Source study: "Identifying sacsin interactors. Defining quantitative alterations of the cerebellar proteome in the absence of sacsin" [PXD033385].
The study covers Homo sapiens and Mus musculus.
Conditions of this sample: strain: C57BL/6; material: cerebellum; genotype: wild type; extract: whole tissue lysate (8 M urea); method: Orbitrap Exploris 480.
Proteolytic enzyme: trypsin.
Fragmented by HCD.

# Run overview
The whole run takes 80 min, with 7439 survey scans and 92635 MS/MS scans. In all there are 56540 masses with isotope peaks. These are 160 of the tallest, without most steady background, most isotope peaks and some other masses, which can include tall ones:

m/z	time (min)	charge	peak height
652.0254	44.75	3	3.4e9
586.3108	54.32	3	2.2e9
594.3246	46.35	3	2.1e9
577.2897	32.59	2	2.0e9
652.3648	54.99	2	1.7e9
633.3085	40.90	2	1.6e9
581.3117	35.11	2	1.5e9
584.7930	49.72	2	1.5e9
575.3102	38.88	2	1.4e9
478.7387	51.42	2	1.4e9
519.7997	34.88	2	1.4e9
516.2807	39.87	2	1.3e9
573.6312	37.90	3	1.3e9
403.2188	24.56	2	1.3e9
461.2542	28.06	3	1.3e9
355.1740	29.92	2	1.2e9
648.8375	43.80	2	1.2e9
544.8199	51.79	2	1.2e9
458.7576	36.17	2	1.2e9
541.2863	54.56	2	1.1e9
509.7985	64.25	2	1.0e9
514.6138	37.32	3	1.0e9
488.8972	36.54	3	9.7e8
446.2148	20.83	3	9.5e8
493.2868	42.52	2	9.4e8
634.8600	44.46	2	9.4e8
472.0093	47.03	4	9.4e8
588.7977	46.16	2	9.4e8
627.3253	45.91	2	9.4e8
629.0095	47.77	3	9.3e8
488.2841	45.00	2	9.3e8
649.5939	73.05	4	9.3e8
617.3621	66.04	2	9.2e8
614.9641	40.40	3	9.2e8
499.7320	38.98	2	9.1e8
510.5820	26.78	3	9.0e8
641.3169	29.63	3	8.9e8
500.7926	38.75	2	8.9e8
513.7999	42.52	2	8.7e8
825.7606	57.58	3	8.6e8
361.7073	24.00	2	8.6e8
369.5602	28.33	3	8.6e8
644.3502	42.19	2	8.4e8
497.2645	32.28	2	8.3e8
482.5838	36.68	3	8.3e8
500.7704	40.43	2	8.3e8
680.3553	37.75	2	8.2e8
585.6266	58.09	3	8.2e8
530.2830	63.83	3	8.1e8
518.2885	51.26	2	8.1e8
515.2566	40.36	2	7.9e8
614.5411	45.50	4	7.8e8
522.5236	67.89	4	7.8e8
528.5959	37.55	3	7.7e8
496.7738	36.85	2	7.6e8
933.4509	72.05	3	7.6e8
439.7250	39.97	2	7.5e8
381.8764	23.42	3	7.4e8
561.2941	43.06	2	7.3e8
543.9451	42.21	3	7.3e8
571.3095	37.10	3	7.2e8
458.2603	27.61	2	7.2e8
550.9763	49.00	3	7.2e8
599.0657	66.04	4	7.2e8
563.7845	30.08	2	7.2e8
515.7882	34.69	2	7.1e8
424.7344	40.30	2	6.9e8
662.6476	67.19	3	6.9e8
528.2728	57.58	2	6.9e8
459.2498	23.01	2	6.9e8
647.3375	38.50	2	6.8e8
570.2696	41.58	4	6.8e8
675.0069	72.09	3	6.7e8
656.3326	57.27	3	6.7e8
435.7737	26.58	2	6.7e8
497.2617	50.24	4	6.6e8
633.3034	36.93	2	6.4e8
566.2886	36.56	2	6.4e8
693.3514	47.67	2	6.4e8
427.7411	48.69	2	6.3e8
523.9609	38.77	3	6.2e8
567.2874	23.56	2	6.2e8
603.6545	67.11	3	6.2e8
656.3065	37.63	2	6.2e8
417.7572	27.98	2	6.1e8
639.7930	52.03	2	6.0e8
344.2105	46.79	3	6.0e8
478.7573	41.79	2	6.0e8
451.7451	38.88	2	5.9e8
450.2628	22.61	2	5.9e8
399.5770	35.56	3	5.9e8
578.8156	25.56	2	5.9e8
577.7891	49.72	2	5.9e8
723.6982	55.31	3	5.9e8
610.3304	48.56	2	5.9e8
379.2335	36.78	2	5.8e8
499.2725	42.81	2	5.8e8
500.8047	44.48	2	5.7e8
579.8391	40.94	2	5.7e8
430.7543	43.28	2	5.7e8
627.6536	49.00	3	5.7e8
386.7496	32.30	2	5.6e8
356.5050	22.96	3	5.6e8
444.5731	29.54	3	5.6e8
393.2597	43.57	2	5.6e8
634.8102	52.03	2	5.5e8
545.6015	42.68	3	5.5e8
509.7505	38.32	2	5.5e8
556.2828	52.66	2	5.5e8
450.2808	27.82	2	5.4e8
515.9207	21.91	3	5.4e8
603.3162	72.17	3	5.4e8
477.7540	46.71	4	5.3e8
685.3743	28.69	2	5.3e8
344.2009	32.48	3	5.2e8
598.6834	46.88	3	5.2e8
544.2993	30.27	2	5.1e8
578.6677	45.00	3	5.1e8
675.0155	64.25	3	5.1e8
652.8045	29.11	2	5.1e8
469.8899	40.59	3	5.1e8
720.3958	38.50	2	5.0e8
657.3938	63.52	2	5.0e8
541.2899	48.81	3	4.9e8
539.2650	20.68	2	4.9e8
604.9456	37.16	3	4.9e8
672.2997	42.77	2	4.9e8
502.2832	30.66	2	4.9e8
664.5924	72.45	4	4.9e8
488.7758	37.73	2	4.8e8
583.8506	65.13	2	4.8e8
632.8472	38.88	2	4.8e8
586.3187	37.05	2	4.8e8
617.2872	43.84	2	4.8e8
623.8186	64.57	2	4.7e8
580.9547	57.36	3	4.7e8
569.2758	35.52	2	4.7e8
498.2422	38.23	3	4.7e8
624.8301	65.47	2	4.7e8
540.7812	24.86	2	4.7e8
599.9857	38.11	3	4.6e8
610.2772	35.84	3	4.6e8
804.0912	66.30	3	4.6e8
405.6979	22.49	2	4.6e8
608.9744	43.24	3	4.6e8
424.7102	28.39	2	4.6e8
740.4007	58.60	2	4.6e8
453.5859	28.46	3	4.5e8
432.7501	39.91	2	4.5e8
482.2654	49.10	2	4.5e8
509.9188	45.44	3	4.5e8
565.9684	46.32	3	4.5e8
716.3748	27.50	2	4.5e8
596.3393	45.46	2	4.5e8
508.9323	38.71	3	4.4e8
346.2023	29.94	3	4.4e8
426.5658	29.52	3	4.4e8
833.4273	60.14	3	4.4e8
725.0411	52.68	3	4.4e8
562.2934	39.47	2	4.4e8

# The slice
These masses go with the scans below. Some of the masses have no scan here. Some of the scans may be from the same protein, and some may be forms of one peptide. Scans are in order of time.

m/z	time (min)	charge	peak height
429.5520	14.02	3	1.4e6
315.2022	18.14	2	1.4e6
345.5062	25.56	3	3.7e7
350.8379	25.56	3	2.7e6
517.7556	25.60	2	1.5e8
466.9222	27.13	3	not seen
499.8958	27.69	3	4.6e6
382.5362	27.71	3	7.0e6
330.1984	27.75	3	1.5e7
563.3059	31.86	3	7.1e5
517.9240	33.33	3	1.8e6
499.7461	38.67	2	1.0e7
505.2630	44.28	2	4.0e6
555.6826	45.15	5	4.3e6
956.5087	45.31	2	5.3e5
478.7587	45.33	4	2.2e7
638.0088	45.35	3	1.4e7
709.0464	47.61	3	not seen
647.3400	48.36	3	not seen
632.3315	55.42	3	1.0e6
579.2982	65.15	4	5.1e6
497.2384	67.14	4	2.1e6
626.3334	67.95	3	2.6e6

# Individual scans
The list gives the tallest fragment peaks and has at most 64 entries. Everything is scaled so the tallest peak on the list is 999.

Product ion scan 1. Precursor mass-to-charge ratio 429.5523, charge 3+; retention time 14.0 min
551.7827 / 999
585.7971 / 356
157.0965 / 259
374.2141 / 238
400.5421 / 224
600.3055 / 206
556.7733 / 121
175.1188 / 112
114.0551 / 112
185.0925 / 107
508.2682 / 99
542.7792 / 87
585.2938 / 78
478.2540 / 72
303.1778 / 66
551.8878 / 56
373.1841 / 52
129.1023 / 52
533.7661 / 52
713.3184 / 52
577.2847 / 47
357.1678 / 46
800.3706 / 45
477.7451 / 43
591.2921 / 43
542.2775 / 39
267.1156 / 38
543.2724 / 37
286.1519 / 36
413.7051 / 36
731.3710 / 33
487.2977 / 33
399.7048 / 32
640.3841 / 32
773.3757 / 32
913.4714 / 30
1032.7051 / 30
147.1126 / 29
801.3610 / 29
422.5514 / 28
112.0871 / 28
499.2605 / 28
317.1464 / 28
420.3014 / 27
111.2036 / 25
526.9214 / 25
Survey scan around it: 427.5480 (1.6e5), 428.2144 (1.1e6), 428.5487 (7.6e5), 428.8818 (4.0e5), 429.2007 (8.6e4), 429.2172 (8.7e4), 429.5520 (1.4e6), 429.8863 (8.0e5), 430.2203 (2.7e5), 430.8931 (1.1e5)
Identified fragments:
175.1188 → y1+
303.1778 → y3+
374.2141 → y4+
487.2977 → y5+
731.3710 → y7+
508.2682 → y9++
551.7827 → y10++
600.3055 → y11++
400.5421 → y11+++
185.0925 → b2+
556.7733 → b11++
286.1519 → y3-NH3+
499.2605 → y9-H2O++
542.7792 → y10-H2O++
543.2724 → y10-NH3++
157.0965 → a2+
713.3184 → PSQRDE internal
112.0871 → imm. R-NH3
Proposed peptides:
* SPSQRDEIAGAR	very strong
From: Catenin alpha-3 (Ctnna3, Q65CL1)

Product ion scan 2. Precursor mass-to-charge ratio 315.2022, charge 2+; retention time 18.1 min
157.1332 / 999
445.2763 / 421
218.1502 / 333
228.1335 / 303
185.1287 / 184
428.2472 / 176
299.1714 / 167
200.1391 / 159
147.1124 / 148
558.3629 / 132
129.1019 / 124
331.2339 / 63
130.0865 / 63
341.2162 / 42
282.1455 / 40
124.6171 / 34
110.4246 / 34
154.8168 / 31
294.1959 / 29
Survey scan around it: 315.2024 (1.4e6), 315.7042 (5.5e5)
Identified fragments:
147.1124 → y1+
218.1502 → y2+
331.2339 → y3+
445.2763 → y5+
558.3629 → y6+
185.1287 → b2+
299.1714 → b4+
129.1019 → y1-H2O+
130.0865 → y1-NH3+
200.1391 → y2-H2O+
428.2472 → y5-NH3+
157.1332 → a2+
228.1335 → LGG internal
341.2162 → LGGL internal
Proposed peptides:
* ALGGLAK	very strong
From: Ankyrin repeat domain-containing protein 35 (ANKRD35, Q8N283, Homo sapiens)

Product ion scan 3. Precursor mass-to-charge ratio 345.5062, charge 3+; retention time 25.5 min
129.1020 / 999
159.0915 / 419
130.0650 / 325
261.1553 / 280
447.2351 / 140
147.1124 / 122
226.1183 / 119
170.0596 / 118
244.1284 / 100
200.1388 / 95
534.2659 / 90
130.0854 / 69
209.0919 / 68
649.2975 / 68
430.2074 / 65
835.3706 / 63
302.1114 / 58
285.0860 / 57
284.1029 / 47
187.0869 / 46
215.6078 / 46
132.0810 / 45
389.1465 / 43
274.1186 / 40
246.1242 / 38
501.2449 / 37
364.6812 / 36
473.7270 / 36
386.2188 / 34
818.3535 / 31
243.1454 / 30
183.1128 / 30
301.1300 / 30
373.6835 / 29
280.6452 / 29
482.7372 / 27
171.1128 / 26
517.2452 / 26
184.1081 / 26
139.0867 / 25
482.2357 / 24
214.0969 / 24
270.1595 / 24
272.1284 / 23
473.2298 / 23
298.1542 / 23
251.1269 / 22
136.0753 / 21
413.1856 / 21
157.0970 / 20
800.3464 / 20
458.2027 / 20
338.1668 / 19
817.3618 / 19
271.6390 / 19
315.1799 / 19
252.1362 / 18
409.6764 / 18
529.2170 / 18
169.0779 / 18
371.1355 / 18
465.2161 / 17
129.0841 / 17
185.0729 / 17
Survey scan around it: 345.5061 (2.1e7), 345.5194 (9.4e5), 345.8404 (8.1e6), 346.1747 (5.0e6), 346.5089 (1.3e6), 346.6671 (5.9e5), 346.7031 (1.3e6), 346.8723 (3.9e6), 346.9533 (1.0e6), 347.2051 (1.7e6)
Identified fragments:
147.1124 → y1+
261.1553 → y2+
447.2351 → y3+
534.2659 → y4+
649.2975 → y5+
835.3706 → y6+
482.2357 → y7++
200.1388 → b2+
386.2188 → b3+
501.2449 → b4+
251.1269 → b4++
129.1020 → y1-H2O+
130.0854 → y1-NH3+
243.1454 → y2-H2O+
244.1284 → y2-NH3+
430.2074 → y3-NH3+
215.6078 → y3-NH3++
517.2452 → y4-NH3+
817.3618 → y6-H2O+
818.3535 → y6-NH3+
409.6764 → y6-NH3++
473.2298 → y7-H2O++
473.7270 → y7-NH3++
183.1128 → b2-NH3+
246.1242 → SW-CO internal
274.1186 → SW internal
301.1300 → WN internal
302.1114 → WD internal
315.1799 → KW internal
371.1355 → WDS-H2O internal
389.1465 → WDS internal
159.0915 → imm. W
482.7372 → y7++ iso1
Proposed peptides:
* AKWDSWNK	very strong
From: Acyl-CoA-binding protein (Dbi, P31786)

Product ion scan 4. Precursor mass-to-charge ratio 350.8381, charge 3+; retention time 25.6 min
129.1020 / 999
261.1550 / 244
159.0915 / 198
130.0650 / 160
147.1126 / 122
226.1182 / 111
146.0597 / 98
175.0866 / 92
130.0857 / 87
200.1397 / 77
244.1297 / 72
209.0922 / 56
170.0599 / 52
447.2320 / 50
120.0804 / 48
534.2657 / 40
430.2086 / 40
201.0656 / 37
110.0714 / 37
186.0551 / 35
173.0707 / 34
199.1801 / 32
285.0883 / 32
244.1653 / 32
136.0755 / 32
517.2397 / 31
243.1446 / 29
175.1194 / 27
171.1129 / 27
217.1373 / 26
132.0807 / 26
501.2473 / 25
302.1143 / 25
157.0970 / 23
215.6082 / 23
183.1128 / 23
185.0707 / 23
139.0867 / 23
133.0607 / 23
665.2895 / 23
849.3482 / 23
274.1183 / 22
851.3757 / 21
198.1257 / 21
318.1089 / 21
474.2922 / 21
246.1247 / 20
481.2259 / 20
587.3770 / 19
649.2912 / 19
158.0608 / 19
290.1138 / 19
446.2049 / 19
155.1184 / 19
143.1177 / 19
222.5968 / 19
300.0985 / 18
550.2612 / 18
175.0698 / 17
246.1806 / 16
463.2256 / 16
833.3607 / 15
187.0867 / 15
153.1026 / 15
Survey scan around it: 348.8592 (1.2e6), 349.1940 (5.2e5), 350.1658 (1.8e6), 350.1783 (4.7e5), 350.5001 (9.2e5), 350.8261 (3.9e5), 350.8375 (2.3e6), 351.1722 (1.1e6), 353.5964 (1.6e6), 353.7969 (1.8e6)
Relative to scan 3, the neutral mass is about 16.00 Da heavier. Recurring here: scan 3's b2+, y1+, y2+, y3+, y4+ and y5+. Moved by the same mass: scan 3's b4+ to 517.2397.
Identified fragments:
147.1126 → y1+
261.1550 → y2+
447.2320 → y3+
534.2657 → y4+
649.2912 → y5+
200.1397 → b2+
517.2397 → b4+
129.1020 → y1-H2O+
130.0857 → y1-NH3+
243.1446 → y2-H2O+
244.1297 → y2-NH3+
430.2086 → y3-NH3+
215.6082 → y3-NH3++
833.3607 → y6-H2O+
481.2259 → y7-H2O++
183.1128 → b2-NH3+
446.2049 → KW[Oxidation]D internal
159.0915 → imm. W
Proposed peptides:
* AKW[Oxidation]DSWNK	moderate
From: Acyl-CoA-binding protein (Dbi, P31786), if the peptide is right

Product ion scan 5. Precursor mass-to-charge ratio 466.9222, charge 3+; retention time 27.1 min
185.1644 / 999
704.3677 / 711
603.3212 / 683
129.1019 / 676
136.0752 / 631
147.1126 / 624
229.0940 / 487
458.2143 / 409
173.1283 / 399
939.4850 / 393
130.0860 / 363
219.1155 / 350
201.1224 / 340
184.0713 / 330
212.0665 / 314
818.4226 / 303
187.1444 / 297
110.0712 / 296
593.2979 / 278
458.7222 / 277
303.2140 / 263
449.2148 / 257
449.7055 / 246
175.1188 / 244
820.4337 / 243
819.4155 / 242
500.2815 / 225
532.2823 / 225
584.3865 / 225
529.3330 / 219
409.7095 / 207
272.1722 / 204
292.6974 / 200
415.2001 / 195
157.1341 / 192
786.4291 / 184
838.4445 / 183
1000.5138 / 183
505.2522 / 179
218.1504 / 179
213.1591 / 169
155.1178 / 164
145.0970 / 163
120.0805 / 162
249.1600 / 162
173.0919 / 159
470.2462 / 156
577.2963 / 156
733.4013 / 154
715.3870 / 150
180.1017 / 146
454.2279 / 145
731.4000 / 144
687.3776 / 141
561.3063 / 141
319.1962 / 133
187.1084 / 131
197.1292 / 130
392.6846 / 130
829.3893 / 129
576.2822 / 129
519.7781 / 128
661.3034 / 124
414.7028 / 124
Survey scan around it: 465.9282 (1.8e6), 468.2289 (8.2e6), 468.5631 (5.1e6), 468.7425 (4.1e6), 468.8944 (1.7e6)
Identified fragments: no ion series assigned
Proposed peptides: not identified

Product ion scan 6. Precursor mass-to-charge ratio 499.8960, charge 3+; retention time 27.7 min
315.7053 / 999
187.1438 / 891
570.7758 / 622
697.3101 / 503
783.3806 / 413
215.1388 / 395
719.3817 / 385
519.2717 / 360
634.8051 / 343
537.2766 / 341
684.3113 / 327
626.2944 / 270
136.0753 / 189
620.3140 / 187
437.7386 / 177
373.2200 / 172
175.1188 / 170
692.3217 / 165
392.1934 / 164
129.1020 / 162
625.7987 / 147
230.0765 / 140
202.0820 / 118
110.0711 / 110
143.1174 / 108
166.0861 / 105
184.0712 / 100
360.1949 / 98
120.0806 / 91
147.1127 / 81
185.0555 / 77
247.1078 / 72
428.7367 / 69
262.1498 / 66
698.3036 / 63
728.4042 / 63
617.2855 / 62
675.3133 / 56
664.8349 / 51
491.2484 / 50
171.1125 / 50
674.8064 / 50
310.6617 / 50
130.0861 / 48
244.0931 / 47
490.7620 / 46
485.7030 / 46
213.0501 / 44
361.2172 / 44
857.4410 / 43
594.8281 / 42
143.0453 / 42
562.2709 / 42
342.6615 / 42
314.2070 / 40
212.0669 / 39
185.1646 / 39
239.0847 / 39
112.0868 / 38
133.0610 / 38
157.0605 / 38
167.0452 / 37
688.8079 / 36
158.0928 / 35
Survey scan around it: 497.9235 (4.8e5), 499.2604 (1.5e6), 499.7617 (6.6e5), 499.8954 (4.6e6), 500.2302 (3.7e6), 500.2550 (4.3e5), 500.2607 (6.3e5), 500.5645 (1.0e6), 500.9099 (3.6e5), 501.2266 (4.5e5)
Identified fragments:
175.1188 → y1+
262.1498 → y2+
361.2172 → y3+
315.7053 → y5++
373.2200 → y6++
437.7386 → y7++
519.2717 → y8++
570.7758 → y9++
634.8051 → y10++
692.3217 → y11++
230.0765 → b2+
158.0928 → y1-NH3+
728.4042 → y6-NH3+
857.4410 → y7-NH3+
428.7367 → y7-H2O++
625.7987 → y10-H2O++
626.2944 → y10-NH3++
212.0669 → b2-H2O+
213.0501 → b2-NH3+
202.0820 → a2+
244.0931 → DQ internal
112.0868 → imm. R-NH3
136.0753 → imm. Y
Proposed peptides:
* NDQCYEDIRVSR	very strong
From: Coronin-1B (Coro1b, Q9WUM3)

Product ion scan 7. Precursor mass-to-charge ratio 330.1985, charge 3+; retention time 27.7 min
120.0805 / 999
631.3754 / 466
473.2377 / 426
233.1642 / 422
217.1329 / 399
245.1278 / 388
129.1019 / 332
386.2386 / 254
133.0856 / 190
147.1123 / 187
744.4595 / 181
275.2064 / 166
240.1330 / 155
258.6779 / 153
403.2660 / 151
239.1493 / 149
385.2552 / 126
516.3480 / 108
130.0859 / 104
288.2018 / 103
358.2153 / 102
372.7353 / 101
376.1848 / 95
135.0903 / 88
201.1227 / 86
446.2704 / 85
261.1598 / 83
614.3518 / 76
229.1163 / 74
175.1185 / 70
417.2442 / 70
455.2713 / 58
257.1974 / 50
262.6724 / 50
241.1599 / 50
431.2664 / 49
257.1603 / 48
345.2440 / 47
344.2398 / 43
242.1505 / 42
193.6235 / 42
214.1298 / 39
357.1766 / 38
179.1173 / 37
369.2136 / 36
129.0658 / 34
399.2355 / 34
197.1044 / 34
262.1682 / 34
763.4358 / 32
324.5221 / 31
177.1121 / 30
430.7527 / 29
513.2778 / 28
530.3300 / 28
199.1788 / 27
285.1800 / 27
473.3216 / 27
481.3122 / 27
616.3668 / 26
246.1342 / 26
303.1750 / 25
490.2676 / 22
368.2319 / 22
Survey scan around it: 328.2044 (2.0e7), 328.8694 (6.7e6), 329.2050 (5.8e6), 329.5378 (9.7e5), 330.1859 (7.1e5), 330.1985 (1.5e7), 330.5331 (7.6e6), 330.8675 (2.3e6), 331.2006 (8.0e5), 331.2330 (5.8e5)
Identified fragments:
147.1123 → y1+
275.2064 → y2+
403.2660 → y3+
516.3480 → y4+
258.6779 → y4++
631.3754 → y5+
744.4595 → y6+
372.7353 → y6++
446.2704 → y7++
245.1278 → b2+
358.2153 → b3+
473.2377 → b4+
129.1019 → y1-H2O+
130.0859 → y1-NH3+
257.1974 → y2-H2O+
385.2552 → y3-H2O+
386.2386 → y3-NH3+
193.6235 → y3-NH3++
614.3518 → y5-NH3+
217.1329 → a2+
324.5221 → precursor-NH3+++
201.1227 → LD-CO internal
229.1163 → LD internal
233.1642 → FL-CO internal
242.1505 → IQ internal
257.1603 → QK internal
261.1598 → FL internal
357.1766 → DIQ internal
376.1848 → FLD internal
120.0805 → imm. F
Proposed peptides:
* PFLDIQKK	very strong
From: NADH dehydrogenase [ubiquinone] iron-sulfur protein 5 (Ndufs5, Q99LY9)

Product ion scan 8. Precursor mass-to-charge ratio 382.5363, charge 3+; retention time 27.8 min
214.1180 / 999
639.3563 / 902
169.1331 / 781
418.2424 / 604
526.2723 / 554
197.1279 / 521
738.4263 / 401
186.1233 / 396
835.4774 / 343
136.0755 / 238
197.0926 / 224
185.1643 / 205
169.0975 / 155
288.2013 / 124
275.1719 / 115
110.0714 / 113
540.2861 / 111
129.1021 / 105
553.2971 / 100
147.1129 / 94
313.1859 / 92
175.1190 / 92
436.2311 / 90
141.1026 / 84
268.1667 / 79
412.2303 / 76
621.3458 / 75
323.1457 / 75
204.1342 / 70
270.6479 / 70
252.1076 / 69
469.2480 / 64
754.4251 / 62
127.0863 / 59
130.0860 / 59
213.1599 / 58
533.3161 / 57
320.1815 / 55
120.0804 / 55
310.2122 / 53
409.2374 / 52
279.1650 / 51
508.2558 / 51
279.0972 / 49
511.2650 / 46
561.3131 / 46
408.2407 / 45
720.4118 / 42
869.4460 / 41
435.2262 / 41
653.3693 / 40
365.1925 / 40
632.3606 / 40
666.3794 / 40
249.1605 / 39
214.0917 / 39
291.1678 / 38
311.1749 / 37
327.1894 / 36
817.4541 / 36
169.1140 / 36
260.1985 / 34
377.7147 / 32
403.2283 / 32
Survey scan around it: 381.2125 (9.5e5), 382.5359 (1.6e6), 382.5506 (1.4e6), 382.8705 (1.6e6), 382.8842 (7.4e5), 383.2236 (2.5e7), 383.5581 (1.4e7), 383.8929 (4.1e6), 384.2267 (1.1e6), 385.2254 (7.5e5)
Identified fragments:
175.1190 → y1+
288.2013 → y2+
403.2283 → y3+
540.2861 → y4+
270.6479 → y4++
653.3693 → y5+
327.1894 → y5++
754.4251 → y6+
377.7147 → y6++
869.4460 → y7+
435.2262 → y7++
249.1605 → a2+
110.0714 → imm. H
136.0755 → imm. Y
Proposed peptides:
* IYDTIHDIR	strong
From: Catenin alpha-3 (Ctnna3, Q65CL1)
Probable co-eluting peptide: VNVPVIGGHAGK [z=3] - y1+ 147.1129, y2+ 204.1342, b2+ 214.1180, y3+ 275.1719, b3+ 313.1859, y4+ 412.2303, y5+ 469.2480, y6+ 526.2723, y7+ 639.3563, y8+ 738.4263, y9+ 835.4774

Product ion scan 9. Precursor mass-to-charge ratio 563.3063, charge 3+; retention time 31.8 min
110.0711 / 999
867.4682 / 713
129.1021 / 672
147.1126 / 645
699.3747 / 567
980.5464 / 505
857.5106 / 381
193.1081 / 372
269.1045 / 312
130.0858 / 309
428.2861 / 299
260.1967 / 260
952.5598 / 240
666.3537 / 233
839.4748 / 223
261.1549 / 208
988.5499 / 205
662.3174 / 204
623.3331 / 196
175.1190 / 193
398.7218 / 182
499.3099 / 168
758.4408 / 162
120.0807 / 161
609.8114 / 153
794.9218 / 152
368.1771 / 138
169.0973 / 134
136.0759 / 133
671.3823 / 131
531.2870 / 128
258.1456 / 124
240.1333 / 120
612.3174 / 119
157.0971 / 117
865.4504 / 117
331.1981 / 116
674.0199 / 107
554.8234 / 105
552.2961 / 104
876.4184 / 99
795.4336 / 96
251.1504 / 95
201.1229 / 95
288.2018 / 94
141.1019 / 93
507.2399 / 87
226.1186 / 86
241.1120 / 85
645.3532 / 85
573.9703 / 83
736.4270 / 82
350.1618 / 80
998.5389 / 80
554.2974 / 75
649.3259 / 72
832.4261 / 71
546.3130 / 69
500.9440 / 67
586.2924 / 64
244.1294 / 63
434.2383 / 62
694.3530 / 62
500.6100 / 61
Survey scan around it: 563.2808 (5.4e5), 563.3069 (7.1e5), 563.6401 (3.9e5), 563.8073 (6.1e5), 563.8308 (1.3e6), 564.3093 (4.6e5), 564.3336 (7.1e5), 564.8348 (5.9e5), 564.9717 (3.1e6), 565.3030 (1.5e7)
Identified fragments:
147.1126 → y1+
331.1981 → y3+
832.4261 → y7+
609.8114 → y11++
666.3537 → y12++
794.9218 → y15++
157.0971 → b2+
258.1456 → b3+
130.0858 → y1-NH3+
240.1333 → b3-H2O+
129.1021 → a2+
Proposed peptides:
* VGTVIGSNKLEQMPSK	very strong
From: Poly [ADP-ribose] polymerase (Parp1, Q921K2)

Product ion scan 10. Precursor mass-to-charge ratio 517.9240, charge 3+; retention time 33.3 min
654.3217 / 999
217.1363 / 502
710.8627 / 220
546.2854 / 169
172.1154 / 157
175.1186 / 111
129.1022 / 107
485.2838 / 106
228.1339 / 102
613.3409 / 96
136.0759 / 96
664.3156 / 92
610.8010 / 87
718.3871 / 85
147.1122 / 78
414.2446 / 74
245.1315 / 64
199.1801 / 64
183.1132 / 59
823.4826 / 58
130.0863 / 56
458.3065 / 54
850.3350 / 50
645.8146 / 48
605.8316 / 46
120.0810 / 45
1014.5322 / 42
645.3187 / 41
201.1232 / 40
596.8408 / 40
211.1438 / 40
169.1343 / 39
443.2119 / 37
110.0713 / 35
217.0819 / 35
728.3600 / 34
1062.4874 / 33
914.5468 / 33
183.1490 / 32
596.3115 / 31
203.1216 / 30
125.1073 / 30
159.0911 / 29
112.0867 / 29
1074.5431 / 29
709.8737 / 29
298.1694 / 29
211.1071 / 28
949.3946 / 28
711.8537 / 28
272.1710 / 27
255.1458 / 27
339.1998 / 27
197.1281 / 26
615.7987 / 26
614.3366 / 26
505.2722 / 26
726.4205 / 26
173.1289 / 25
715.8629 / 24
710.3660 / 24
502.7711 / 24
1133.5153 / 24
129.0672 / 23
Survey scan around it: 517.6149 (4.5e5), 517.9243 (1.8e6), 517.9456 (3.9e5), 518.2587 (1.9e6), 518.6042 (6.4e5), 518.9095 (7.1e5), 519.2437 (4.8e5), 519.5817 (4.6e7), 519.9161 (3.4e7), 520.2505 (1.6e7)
Identified fragments:
175.1186 → y1+
458.3065 → y4+
502.7711 → y9++
546.2854 → y10++
610.8010 → y11++
654.3217 → y12++
710.8627 → y13++
245.1315 → b2+
1074.5431 → y10-NH3+
645.3187 → y12-H2O++
645.8146 → y12-NH3++
217.1363 → a2+
173.1289 → IS-CO internal
183.1132 → IS-H2O internal
201.1232 → IS internal
217.0819 → SE internal
112.0867 → imm. R-NH3
Proposed peptides:
* MISESGSRMDVLAR	very strong
From: Catenin alpha-3 (Ctnna3, Q65CL1)

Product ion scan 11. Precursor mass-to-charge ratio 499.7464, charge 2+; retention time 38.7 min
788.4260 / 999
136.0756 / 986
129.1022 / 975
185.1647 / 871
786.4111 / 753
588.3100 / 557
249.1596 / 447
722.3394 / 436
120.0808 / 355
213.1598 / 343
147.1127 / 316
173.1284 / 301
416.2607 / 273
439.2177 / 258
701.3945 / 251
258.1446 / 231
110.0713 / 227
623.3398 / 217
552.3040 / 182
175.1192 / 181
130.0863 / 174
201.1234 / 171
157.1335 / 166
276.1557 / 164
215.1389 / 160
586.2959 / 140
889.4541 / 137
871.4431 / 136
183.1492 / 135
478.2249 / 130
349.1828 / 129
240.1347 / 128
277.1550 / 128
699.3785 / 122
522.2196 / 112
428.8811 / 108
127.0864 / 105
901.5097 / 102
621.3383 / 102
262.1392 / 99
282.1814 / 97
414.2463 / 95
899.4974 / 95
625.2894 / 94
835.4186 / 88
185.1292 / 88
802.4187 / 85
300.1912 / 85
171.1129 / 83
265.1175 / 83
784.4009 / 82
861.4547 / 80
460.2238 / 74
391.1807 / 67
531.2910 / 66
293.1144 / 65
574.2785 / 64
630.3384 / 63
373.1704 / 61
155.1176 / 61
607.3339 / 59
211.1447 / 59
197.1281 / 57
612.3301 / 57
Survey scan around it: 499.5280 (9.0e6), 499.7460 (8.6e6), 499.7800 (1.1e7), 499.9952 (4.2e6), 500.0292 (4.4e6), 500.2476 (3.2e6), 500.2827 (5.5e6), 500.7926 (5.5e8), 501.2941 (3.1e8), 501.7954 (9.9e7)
Identified fragments:
147.1127 → y1+
262.1392 → y2+
391.1807 → y3+
522.2196 → y4+
722.3394 → y6+
835.4186 → y7+
277.1550 → b2+
129.1022 → y1-H2O+
130.0863 → y1-NH3+
373.1704 → y3-H2O+
249.1596 → a2+
136.0756 → imm. Y
Proposed peptides:
* YLSLMEDK	very strong
From: Ryanodine receptor 2 (Ryr2, E9Q401)

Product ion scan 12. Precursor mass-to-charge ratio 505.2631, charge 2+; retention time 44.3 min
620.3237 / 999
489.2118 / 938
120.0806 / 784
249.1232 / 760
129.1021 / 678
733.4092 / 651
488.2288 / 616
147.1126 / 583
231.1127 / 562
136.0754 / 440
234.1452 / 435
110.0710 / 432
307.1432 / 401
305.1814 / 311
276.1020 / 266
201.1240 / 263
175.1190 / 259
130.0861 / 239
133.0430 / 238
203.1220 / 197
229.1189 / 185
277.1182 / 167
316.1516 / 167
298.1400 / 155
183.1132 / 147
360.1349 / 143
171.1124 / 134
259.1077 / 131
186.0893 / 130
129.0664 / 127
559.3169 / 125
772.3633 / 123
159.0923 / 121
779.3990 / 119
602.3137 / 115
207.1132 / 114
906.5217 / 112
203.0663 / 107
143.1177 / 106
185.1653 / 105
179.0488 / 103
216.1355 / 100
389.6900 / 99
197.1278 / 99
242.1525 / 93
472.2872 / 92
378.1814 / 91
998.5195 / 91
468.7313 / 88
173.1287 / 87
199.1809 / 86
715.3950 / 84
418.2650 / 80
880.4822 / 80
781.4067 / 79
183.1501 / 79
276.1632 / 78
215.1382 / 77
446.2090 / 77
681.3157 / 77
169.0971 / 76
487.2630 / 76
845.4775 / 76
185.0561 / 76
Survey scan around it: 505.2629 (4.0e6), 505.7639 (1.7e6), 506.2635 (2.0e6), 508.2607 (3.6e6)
Identified fragments:
147.1126 → y1+
234.1452 → y2+
305.1814 → y3+
418.2650 → y4+
620.3237 → y6+
733.4092 → y7+
880.4822 → y8+
277.1182 → b2+
129.1021 → y1-H2O+
130.0861 → y1-NH3+
216.1355 → y2-H2O+
201.1240 → y4-NH3++
602.3137 → y6-H2O+
715.3950 → y7-H2O+
259.1077 → b2-H2O+
249.1232 → a2+
298.1400 → LDS-H2O internal
316.1516 → LDS internal
120.0806 → imm. F
Proposed peptides:
* EFLDSLASK	very strong
From: Transcriptional regulator QRICH1 (Qrich1, Q3UA37)

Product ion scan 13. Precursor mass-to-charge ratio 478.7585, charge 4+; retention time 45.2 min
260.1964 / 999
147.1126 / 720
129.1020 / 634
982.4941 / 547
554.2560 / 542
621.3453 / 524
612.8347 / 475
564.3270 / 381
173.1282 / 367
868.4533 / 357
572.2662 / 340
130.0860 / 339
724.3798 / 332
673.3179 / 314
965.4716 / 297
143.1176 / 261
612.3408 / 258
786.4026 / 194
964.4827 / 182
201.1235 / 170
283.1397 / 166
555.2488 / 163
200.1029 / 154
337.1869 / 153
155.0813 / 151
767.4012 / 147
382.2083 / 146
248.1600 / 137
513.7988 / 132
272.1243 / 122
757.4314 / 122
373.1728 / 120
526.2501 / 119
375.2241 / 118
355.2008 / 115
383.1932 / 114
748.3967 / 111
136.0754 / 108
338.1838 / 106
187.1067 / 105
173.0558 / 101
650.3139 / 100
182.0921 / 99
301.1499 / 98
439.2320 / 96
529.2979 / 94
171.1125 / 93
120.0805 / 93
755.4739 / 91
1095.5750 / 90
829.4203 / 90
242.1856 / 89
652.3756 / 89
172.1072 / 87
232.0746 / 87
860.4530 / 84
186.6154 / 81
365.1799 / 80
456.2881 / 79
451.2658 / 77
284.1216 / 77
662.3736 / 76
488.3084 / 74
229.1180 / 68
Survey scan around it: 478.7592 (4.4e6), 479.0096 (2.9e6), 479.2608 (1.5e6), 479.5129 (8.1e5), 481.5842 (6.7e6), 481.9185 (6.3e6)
Identified fragments:
147.1126 → y1+
260.1964 → y2+
375.2241 → y3+
488.3084 → y4+
755.4739 → y7+
456.2881 → y8++
513.7988 → y9++
564.3270 → y10++
621.3453 → y11++
200.1029 → b2+
301.1499 → b3+
572.2662 → b6+
129.1020 → y1-H2O+
130.0860 → y1-NH3+
242.1856 → y2-H2O+
612.3408 → y11-H2O++
612.8347 → y11-NH3++
662.3736 → y12-NH3++
748.3967 → y14-NH3++
182.0921 → b2-H2O+
283.1397 → b3-H2O+
284.1216 → b3-NH3+
382.2083 → b4-H2O+
383.1932 → b4-NH3+
439.2320 → b5-H2O+
554.2560 → b6-H2O+
172.1072 → a2+
143.1176 → GL-CO internal
155.0813 → PG internal
171.1125 → GL internal
173.0558 → GD internal
173.1282 → TV-CO internal
201.1235 → TV internal
229.1180 → LD internal
272.1243 → VGD internal
373.1728 → TVGD internal
Proposed peptides:
* QATVGDVNTDRPGLLDLK	very strong
From: Acyl-CoA-binding protein (Dbi, P31786)

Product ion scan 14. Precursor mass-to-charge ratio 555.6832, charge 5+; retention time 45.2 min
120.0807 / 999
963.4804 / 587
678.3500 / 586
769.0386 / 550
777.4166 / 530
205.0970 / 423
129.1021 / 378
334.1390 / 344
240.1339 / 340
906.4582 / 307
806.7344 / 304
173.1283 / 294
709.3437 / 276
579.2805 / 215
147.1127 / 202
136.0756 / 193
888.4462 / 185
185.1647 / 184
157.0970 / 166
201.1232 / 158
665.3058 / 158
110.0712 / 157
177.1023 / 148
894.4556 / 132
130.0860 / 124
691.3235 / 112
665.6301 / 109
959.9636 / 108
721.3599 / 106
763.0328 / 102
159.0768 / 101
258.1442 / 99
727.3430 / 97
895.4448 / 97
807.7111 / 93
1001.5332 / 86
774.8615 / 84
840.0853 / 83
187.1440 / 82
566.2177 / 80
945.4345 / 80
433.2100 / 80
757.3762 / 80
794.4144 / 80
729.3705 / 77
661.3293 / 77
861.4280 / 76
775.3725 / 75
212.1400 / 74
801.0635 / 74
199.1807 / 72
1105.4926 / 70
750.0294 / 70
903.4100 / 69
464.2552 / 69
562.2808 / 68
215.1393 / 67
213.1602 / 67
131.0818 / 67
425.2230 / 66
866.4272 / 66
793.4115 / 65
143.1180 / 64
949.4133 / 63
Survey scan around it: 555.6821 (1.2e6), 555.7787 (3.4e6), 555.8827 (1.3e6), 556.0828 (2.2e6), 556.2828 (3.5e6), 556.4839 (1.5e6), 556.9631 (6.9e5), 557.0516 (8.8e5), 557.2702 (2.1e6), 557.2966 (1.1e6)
Compared with scan 9, the neutral mass is about 1086.48 Da heavier. Recurring here: scan 9's b2+, b3+ and y1+.
Identified fragments:
147.1127 → y1+
425.2230 → y3+
562.2808 → y4+
691.3235 → y5+
861.4280 → y7+
1105.4926 → y9+
709.3437 → y12++
774.8615 → y13++
903.4100 → y15++
959.9636 → y16++
750.0294 → y19+++
769.0386 → y20+++
806.7344 → y21+++
157.0970 → b2+
258.1442 → b3+
130.0860 → y1-NH3+
240.1339 → b3-H2O+
129.1021 → a2+
110.0712 → imm. H
120.0807 → imm. F
Proposed peptides:
* VGTVIGSNKLEQMPSKEDAVEHFMK	very strong
From: Poly [ADP-ribose] polymerase (Parp1, Q921K2)

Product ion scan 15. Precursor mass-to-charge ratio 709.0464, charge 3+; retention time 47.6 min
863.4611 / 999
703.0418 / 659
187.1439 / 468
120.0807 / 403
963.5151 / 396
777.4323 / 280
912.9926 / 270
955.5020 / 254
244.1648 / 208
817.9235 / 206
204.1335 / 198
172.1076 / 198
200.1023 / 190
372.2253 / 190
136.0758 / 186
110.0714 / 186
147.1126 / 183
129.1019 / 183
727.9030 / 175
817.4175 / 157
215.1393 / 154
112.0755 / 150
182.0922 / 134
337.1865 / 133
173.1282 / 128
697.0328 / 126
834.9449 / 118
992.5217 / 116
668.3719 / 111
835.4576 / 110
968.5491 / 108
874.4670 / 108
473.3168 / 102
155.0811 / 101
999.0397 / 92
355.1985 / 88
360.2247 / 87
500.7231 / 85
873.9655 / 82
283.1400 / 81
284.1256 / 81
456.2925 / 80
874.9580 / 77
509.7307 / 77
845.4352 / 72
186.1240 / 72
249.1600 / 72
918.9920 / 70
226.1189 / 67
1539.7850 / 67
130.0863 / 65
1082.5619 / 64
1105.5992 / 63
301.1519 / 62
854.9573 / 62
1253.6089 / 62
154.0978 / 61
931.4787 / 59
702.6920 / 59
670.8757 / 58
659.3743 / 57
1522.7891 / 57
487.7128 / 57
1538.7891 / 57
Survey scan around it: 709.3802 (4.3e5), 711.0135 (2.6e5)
Against scan 13, the neutral mass is about 213.11 Da heavier. The peaks in common include that scan's b2+, b3+ and y1+. Moved by the same mass, divided by the ion's charge: that scan's y2+ to 473.3168 (y4+ here), y10++ to 670.8757 (y12++ here), y11++ to 727.9030 (y13++ here).
Identified fragments:
147.1126 → y1+
204.1335 → y2+
360.2247 → y3+
473.3168 → y4+
670.8757 → y12++
727.9030 → y13++
777.4323 → y14++
834.9449 → y15++
863.4611 → y16++
912.9926 → y17++
963.5151 → y18++
999.0397 → y19++
200.1023 → b2+
301.1519 → b3+
129.1019 → y1-H2O+
130.0863 → y1-NH3+
186.1240 → y2-H2O+
854.9573 → y16-NH3++
182.0922 → b2-H2O+
283.1400 → b3-H2O+
284.1256 → b3-NH3+
817.9235 → b16-H2O++
874.4670 → b17-H2O++
874.9580 → b17-NH3++
172.1076 → a2+
703.0418 → precursor-H2O+++
155.0811 → PG internal
Proposed peptides:
* QATVGDVNTDRPGLLDLK[Formyl]GK	moderate
* QATVGDVNT[Formyl]DRPGLLDLKGK	very weak
These differ only in where the modification sits.
From: Acyl-CoA-binding protein (Dbi, P31786)

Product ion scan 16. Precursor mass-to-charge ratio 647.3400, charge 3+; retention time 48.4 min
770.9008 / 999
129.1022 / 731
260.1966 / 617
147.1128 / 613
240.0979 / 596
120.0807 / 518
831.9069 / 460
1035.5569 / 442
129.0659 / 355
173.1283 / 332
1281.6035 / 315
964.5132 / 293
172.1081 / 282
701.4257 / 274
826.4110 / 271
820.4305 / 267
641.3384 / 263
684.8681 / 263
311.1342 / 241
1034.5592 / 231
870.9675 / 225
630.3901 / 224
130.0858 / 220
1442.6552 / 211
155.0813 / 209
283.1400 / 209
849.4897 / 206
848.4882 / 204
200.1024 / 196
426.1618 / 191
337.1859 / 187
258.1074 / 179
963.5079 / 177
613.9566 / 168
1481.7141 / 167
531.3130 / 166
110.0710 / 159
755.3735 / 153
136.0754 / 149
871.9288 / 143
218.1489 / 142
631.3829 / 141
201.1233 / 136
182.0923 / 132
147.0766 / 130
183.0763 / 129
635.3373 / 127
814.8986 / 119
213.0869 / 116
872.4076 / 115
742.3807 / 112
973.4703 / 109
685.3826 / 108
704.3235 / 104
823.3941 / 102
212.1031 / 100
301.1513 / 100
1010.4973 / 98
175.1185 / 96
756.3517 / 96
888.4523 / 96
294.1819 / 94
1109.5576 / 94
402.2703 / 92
Identified fragments:
147.1128 → y1+
260.1966 → y2+
635.3373 → y11++
684.8681 → y12++
742.3807 → y13++
770.9008 → y14++
820.4305 → y15++
870.9675 → y16++
200.1024 → b2+
301.1513 → b3+
129.1022 → y1-H2O+
130.0858 → y1-NH3+
182.0923 → b2-H2O+
183.0763 → b2-NH3+
283.1400 → b3-H2O+
831.9069 → b16-H2O++
888.4523 → b17-H2O++
172.1081 → a2+
641.3384 → precursor-H2O+++
Proposed peptides:
* QATVGDVNT[Formyl]DRPGLLDLK	very weak
From: Acyl-CoA-binding protein (Dbi, P31786), if the peptide is right

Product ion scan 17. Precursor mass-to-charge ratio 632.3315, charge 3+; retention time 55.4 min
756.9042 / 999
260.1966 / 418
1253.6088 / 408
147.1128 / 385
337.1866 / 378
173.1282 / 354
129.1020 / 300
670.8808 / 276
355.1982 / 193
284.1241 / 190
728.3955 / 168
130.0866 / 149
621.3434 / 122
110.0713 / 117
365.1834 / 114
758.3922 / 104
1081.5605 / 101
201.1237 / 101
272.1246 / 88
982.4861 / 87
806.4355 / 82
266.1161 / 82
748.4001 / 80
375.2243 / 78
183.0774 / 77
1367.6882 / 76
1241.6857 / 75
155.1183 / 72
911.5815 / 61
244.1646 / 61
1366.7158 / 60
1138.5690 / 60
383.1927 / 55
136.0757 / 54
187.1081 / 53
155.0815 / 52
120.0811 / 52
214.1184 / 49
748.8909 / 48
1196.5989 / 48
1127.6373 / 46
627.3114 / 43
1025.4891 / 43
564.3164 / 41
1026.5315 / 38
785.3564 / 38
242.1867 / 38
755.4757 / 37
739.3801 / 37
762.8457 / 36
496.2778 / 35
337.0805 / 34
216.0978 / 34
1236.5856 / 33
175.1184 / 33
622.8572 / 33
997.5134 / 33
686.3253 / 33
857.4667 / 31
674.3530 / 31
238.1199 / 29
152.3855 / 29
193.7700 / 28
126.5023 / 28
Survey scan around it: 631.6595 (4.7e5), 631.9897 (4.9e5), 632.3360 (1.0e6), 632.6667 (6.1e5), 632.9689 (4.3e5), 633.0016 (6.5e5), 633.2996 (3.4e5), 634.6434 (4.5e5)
Relative to scan 13, the neutral mass is about 17.03 Da lighter. The peaks in common include that scan's y1+, y2+, y3+, y7+ and y11++. Moved by the same mass: that scan's b3+ to 284.1241.
Identified fragments:
147.1128 → y1+
260.1966 → y2+
375.2243 → y3+
755.4757 → y7+
1127.6373 → y10+
1241.6857 → y11+
621.3434 → y11++
670.8808 → y12++
728.3955 → y13++
756.9042 → y14++
806.4355 → y15++
183.0774 → b2+
284.1241 → b3+
383.1927 → b4+
129.1020 → y1-H2O+
130.0866 → y1-NH3+
242.1867 → y2-H2O+
748.4001 → y14-NH3++
266.1161 → b3-H2O+
365.1834 → b4-H2O+
155.0815 → a2+
355.1982 → a4+
173.1282 → TV-CO internal
201.1237 → TV internal
214.1184 → VN internal
216.0978 → NT internal
272.1246 → VGD internal
496.2778 → PGLLD internal
Proposed peptides:
* [Gln->pyro-Glu]-QATVGDVNTDRPGLLDLK	very strong
From: Acyl-CoA-binding protein (Dbi, P31786)

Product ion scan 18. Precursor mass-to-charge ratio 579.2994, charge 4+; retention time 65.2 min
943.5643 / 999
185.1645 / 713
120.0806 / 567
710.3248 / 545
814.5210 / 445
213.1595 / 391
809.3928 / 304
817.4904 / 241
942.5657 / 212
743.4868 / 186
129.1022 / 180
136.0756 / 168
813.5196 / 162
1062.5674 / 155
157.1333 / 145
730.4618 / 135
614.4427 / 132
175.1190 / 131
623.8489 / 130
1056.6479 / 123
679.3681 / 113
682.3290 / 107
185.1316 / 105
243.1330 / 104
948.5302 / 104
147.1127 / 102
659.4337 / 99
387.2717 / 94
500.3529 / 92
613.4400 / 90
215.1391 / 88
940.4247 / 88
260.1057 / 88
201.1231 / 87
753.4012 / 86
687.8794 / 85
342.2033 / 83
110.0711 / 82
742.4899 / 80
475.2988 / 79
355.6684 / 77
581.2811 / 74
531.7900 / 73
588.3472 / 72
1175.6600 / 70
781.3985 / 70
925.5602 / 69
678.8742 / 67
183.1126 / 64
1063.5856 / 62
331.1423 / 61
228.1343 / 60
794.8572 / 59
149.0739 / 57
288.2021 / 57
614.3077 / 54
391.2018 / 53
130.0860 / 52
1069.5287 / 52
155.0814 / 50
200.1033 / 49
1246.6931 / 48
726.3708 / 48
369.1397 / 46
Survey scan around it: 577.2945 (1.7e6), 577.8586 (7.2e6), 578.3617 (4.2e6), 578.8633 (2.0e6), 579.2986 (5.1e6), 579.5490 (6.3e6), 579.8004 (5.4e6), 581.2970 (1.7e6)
Identified fragments:
147.1127 → y1+
475.2988 → y4+
730.4618 → y7+
817.4904 → y8+
948.5302 → y9+
1062.5674 → y10+
531.7900 → y10++
1175.6600 → y11+
1246.6931 → y12+
623.8489 → y12++
687.8794 → y13++
753.4012 → y14++
581.2811 → b4+
710.3248 → b5+
355.6684 → b5++
809.3928 → b6+
940.4247 → b7+
129.1022 → y1-H2O+
130.0860 → y1-NH3+
678.8742 → y13-H2O++
679.3681 → y13-NH3++
682.3290 → a5+
781.3985 → a6+
331.1423 → MQA internal
120.0806 → imm. F
136.0756 → imm. Y
Proposed peptides:
* FRYNEVMQALNMSAALTARK	very strong
From: Ryanodine receptor 2 (Ryr2, E9Q401)
Probable co-eluting peptide: VLEAELLVLR [z=2] - y1+ 175.1190, b2+ 213.1595, y2+ 288.2021, b3+ 342.2033, y3+ 387.2717, y4+ 500.3529, y5+ 613.4400, y7+ 813.5196, y8+ 942.5657

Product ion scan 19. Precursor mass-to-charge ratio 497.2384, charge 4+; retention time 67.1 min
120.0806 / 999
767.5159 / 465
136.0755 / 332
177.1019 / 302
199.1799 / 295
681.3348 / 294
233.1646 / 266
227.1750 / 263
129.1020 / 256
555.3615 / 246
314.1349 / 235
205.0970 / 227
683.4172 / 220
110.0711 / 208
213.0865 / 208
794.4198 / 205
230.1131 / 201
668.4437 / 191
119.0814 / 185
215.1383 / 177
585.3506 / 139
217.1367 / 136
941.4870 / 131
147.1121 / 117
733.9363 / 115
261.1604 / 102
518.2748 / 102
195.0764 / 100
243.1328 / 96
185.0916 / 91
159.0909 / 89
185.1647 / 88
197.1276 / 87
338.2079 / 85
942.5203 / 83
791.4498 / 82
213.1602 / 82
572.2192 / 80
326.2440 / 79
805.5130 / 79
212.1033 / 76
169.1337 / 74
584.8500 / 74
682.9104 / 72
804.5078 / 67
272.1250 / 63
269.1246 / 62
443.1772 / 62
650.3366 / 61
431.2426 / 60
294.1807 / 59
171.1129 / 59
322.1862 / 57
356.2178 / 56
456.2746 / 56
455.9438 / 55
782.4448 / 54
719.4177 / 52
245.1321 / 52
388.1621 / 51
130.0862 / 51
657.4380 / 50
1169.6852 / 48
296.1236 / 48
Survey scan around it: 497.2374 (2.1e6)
Identified fragments:
147.1121 → y1+
294.1807 → y2+
431.2426 → y3+
518.2748 → y4+
681.3348 → y5+
794.4198 → y6+
941.4870 → y7+
230.1131 → b2+
129.1020 → y1-H2O+
130.0862 → y1-NH3+
212.1033 → b2-H2O+
213.0865 → b2-NH3+
296.1236 → PTD-H2O internal
314.1349 → PTD internal
388.1621 → YSH internal
443.1772 → PTDE internal
572.2192 → PTDEE internal
110.0711 → imm. H
120.0806 → imm. F
136.0755 → imm. Y
Proposed peptides:
* TQPTDEEMLFIYSHFK	very strong
From: Acyl-CoA-binding protein (Dbi, P31786)

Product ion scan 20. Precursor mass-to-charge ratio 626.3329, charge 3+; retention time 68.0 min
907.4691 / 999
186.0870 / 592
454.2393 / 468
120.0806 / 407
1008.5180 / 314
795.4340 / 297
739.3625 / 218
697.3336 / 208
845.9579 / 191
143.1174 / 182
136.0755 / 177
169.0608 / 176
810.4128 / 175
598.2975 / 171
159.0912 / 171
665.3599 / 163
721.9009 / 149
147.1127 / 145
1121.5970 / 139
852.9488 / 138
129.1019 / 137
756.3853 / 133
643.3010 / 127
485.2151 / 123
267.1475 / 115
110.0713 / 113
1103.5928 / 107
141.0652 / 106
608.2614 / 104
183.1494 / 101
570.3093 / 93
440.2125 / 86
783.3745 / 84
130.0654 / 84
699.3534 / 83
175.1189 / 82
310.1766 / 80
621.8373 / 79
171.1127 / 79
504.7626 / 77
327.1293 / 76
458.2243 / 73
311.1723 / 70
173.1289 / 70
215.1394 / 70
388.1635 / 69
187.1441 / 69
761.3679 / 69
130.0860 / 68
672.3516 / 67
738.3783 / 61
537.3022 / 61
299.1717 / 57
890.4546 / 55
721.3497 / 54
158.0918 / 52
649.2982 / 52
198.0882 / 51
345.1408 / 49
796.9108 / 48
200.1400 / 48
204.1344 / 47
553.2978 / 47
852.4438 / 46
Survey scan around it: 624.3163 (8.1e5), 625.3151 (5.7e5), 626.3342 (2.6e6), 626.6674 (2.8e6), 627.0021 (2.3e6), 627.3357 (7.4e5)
Identified fragments:
147.1127 → y1+
310.1766 → y2+
537.3022 → y4+
697.3336 → y5+
810.4128 → y6+
907.4691 → y7+
454.2393 → y7++
1008.5180 → y8+
504.7626 → y8++
1121.5970 → y9+
186.0870 → b2+
299.1717 → b3+
643.3010 → b7+
756.3853 → b8+
129.1019 → y1-H2O+
130.0860 → y1-NH3+
1103.5928 → y9-H2O+
169.0608 → b2-NH3+
738.3783 → b8-H2O+
739.3625 → b8-NH3+
852.4438 → b9-NH3+
158.0918 → a2+
143.1174 → LG-CO internal
171.1127 → LG internal
187.1441 → LT-CO internal
215.1394 → LT internal
345.1408 → GGTE internal
388.1635 → LC[Carbamidomethyl]N internal
485.2151 → PLC[Carbamidomethyl]N internal
598.2975 → PLC[Carbamidomethyl]NI internal
761.3679 → PLC[Carbamidomethyl]NIY internal
136.0755 → imm. Y
Proposed peptides:
* ANLGGTEILTPLC[Carbamidomethyl]NIYK	very strong
From: von Willebrand factor A domain-containing protein 5A (Vwa5a, Q99KC8)

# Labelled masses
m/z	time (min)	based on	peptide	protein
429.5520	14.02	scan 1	SPSQRDEIAGAR	Ctnna3
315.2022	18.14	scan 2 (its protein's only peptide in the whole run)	ALGGLAK	ANKRD35 (rests on one peptide)
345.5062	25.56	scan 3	AKWDSWNK	Dbi
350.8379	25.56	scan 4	AKW[Oxidation]DSWNK (uncertain)	Dbi, if the peptide is right
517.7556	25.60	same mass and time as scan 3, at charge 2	AKWDSWNK	Dbi
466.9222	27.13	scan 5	unknown	-
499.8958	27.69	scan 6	NDQCYEDIRVSR	Coro1b
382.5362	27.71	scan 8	IYDTIHDIR	Ctnna3
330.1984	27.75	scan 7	PFLDIQKK	Ndufs5
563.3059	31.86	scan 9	VGTVIGSNKLEQMPSK	Parp1
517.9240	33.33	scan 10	MISESGSRMDVLAR	Ctnna3
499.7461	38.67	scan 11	YLSLMEDK	Ryr2
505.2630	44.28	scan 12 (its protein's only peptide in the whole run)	EFLDSLASK	Qrich1 (rests on one peptide)
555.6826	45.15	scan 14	VGTVIGSNKLEQMPSKEDAVEHFMK	Parp1
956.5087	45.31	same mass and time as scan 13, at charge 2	QATVGDVNTDRPGLLDLK	Dbi
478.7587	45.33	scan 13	QATVGDVNTDRPGLLDLK	Dbi
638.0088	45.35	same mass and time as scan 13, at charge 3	QATVGDVNTDRPGLLDLK	Dbi
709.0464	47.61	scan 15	QATVGDVNTDRPGLLDLK[Formyl]GK (site uncertain)	Dbi
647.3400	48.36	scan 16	QATVGDVNT[Formyl]DRPGLLDLK (only a guess)	Dbi, if the peptide is right
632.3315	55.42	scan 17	[Gln->pyro-Glu]-QATVGDVNTDRPGLLDLK	Dbi
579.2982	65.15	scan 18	FRYNEVMQALNMSAALTARK	Ryr2
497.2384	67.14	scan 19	TQPTDEEMLFIYSHFK	Dbi
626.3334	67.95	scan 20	ANLGGTEILTPLC[Carbamidomethyl]NIYK	Vwa5a

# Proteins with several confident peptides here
- Scans 1, 8 and 10: 3 peptides of Catenin alpha-3 (Ctnna3, Q65CL1). These scans cover residues 197-208, 613-621 and 737-750 of its 895 residues.
- Scans 3, 13, 15, 17 and 19: 4 peptides of Acyl-CoA-binding protein (Dbi, P31786). These scans cover residues 18-61 of its 87 residues. Scans 4 and 16 may belong here too.
- Scans 9 and 14: 2 peptides of Poly [ADP-ribose] polymerase (Parp1, Q921K2). These scans cover residues 592-616 of its 1014 residues.
- Scans 11 and 18: 2 peptides of Ryanodine receptor 2 (Ryr2, E9Q401). These scans cover residues 305-312 and 1941-1960 of its 4966 residues.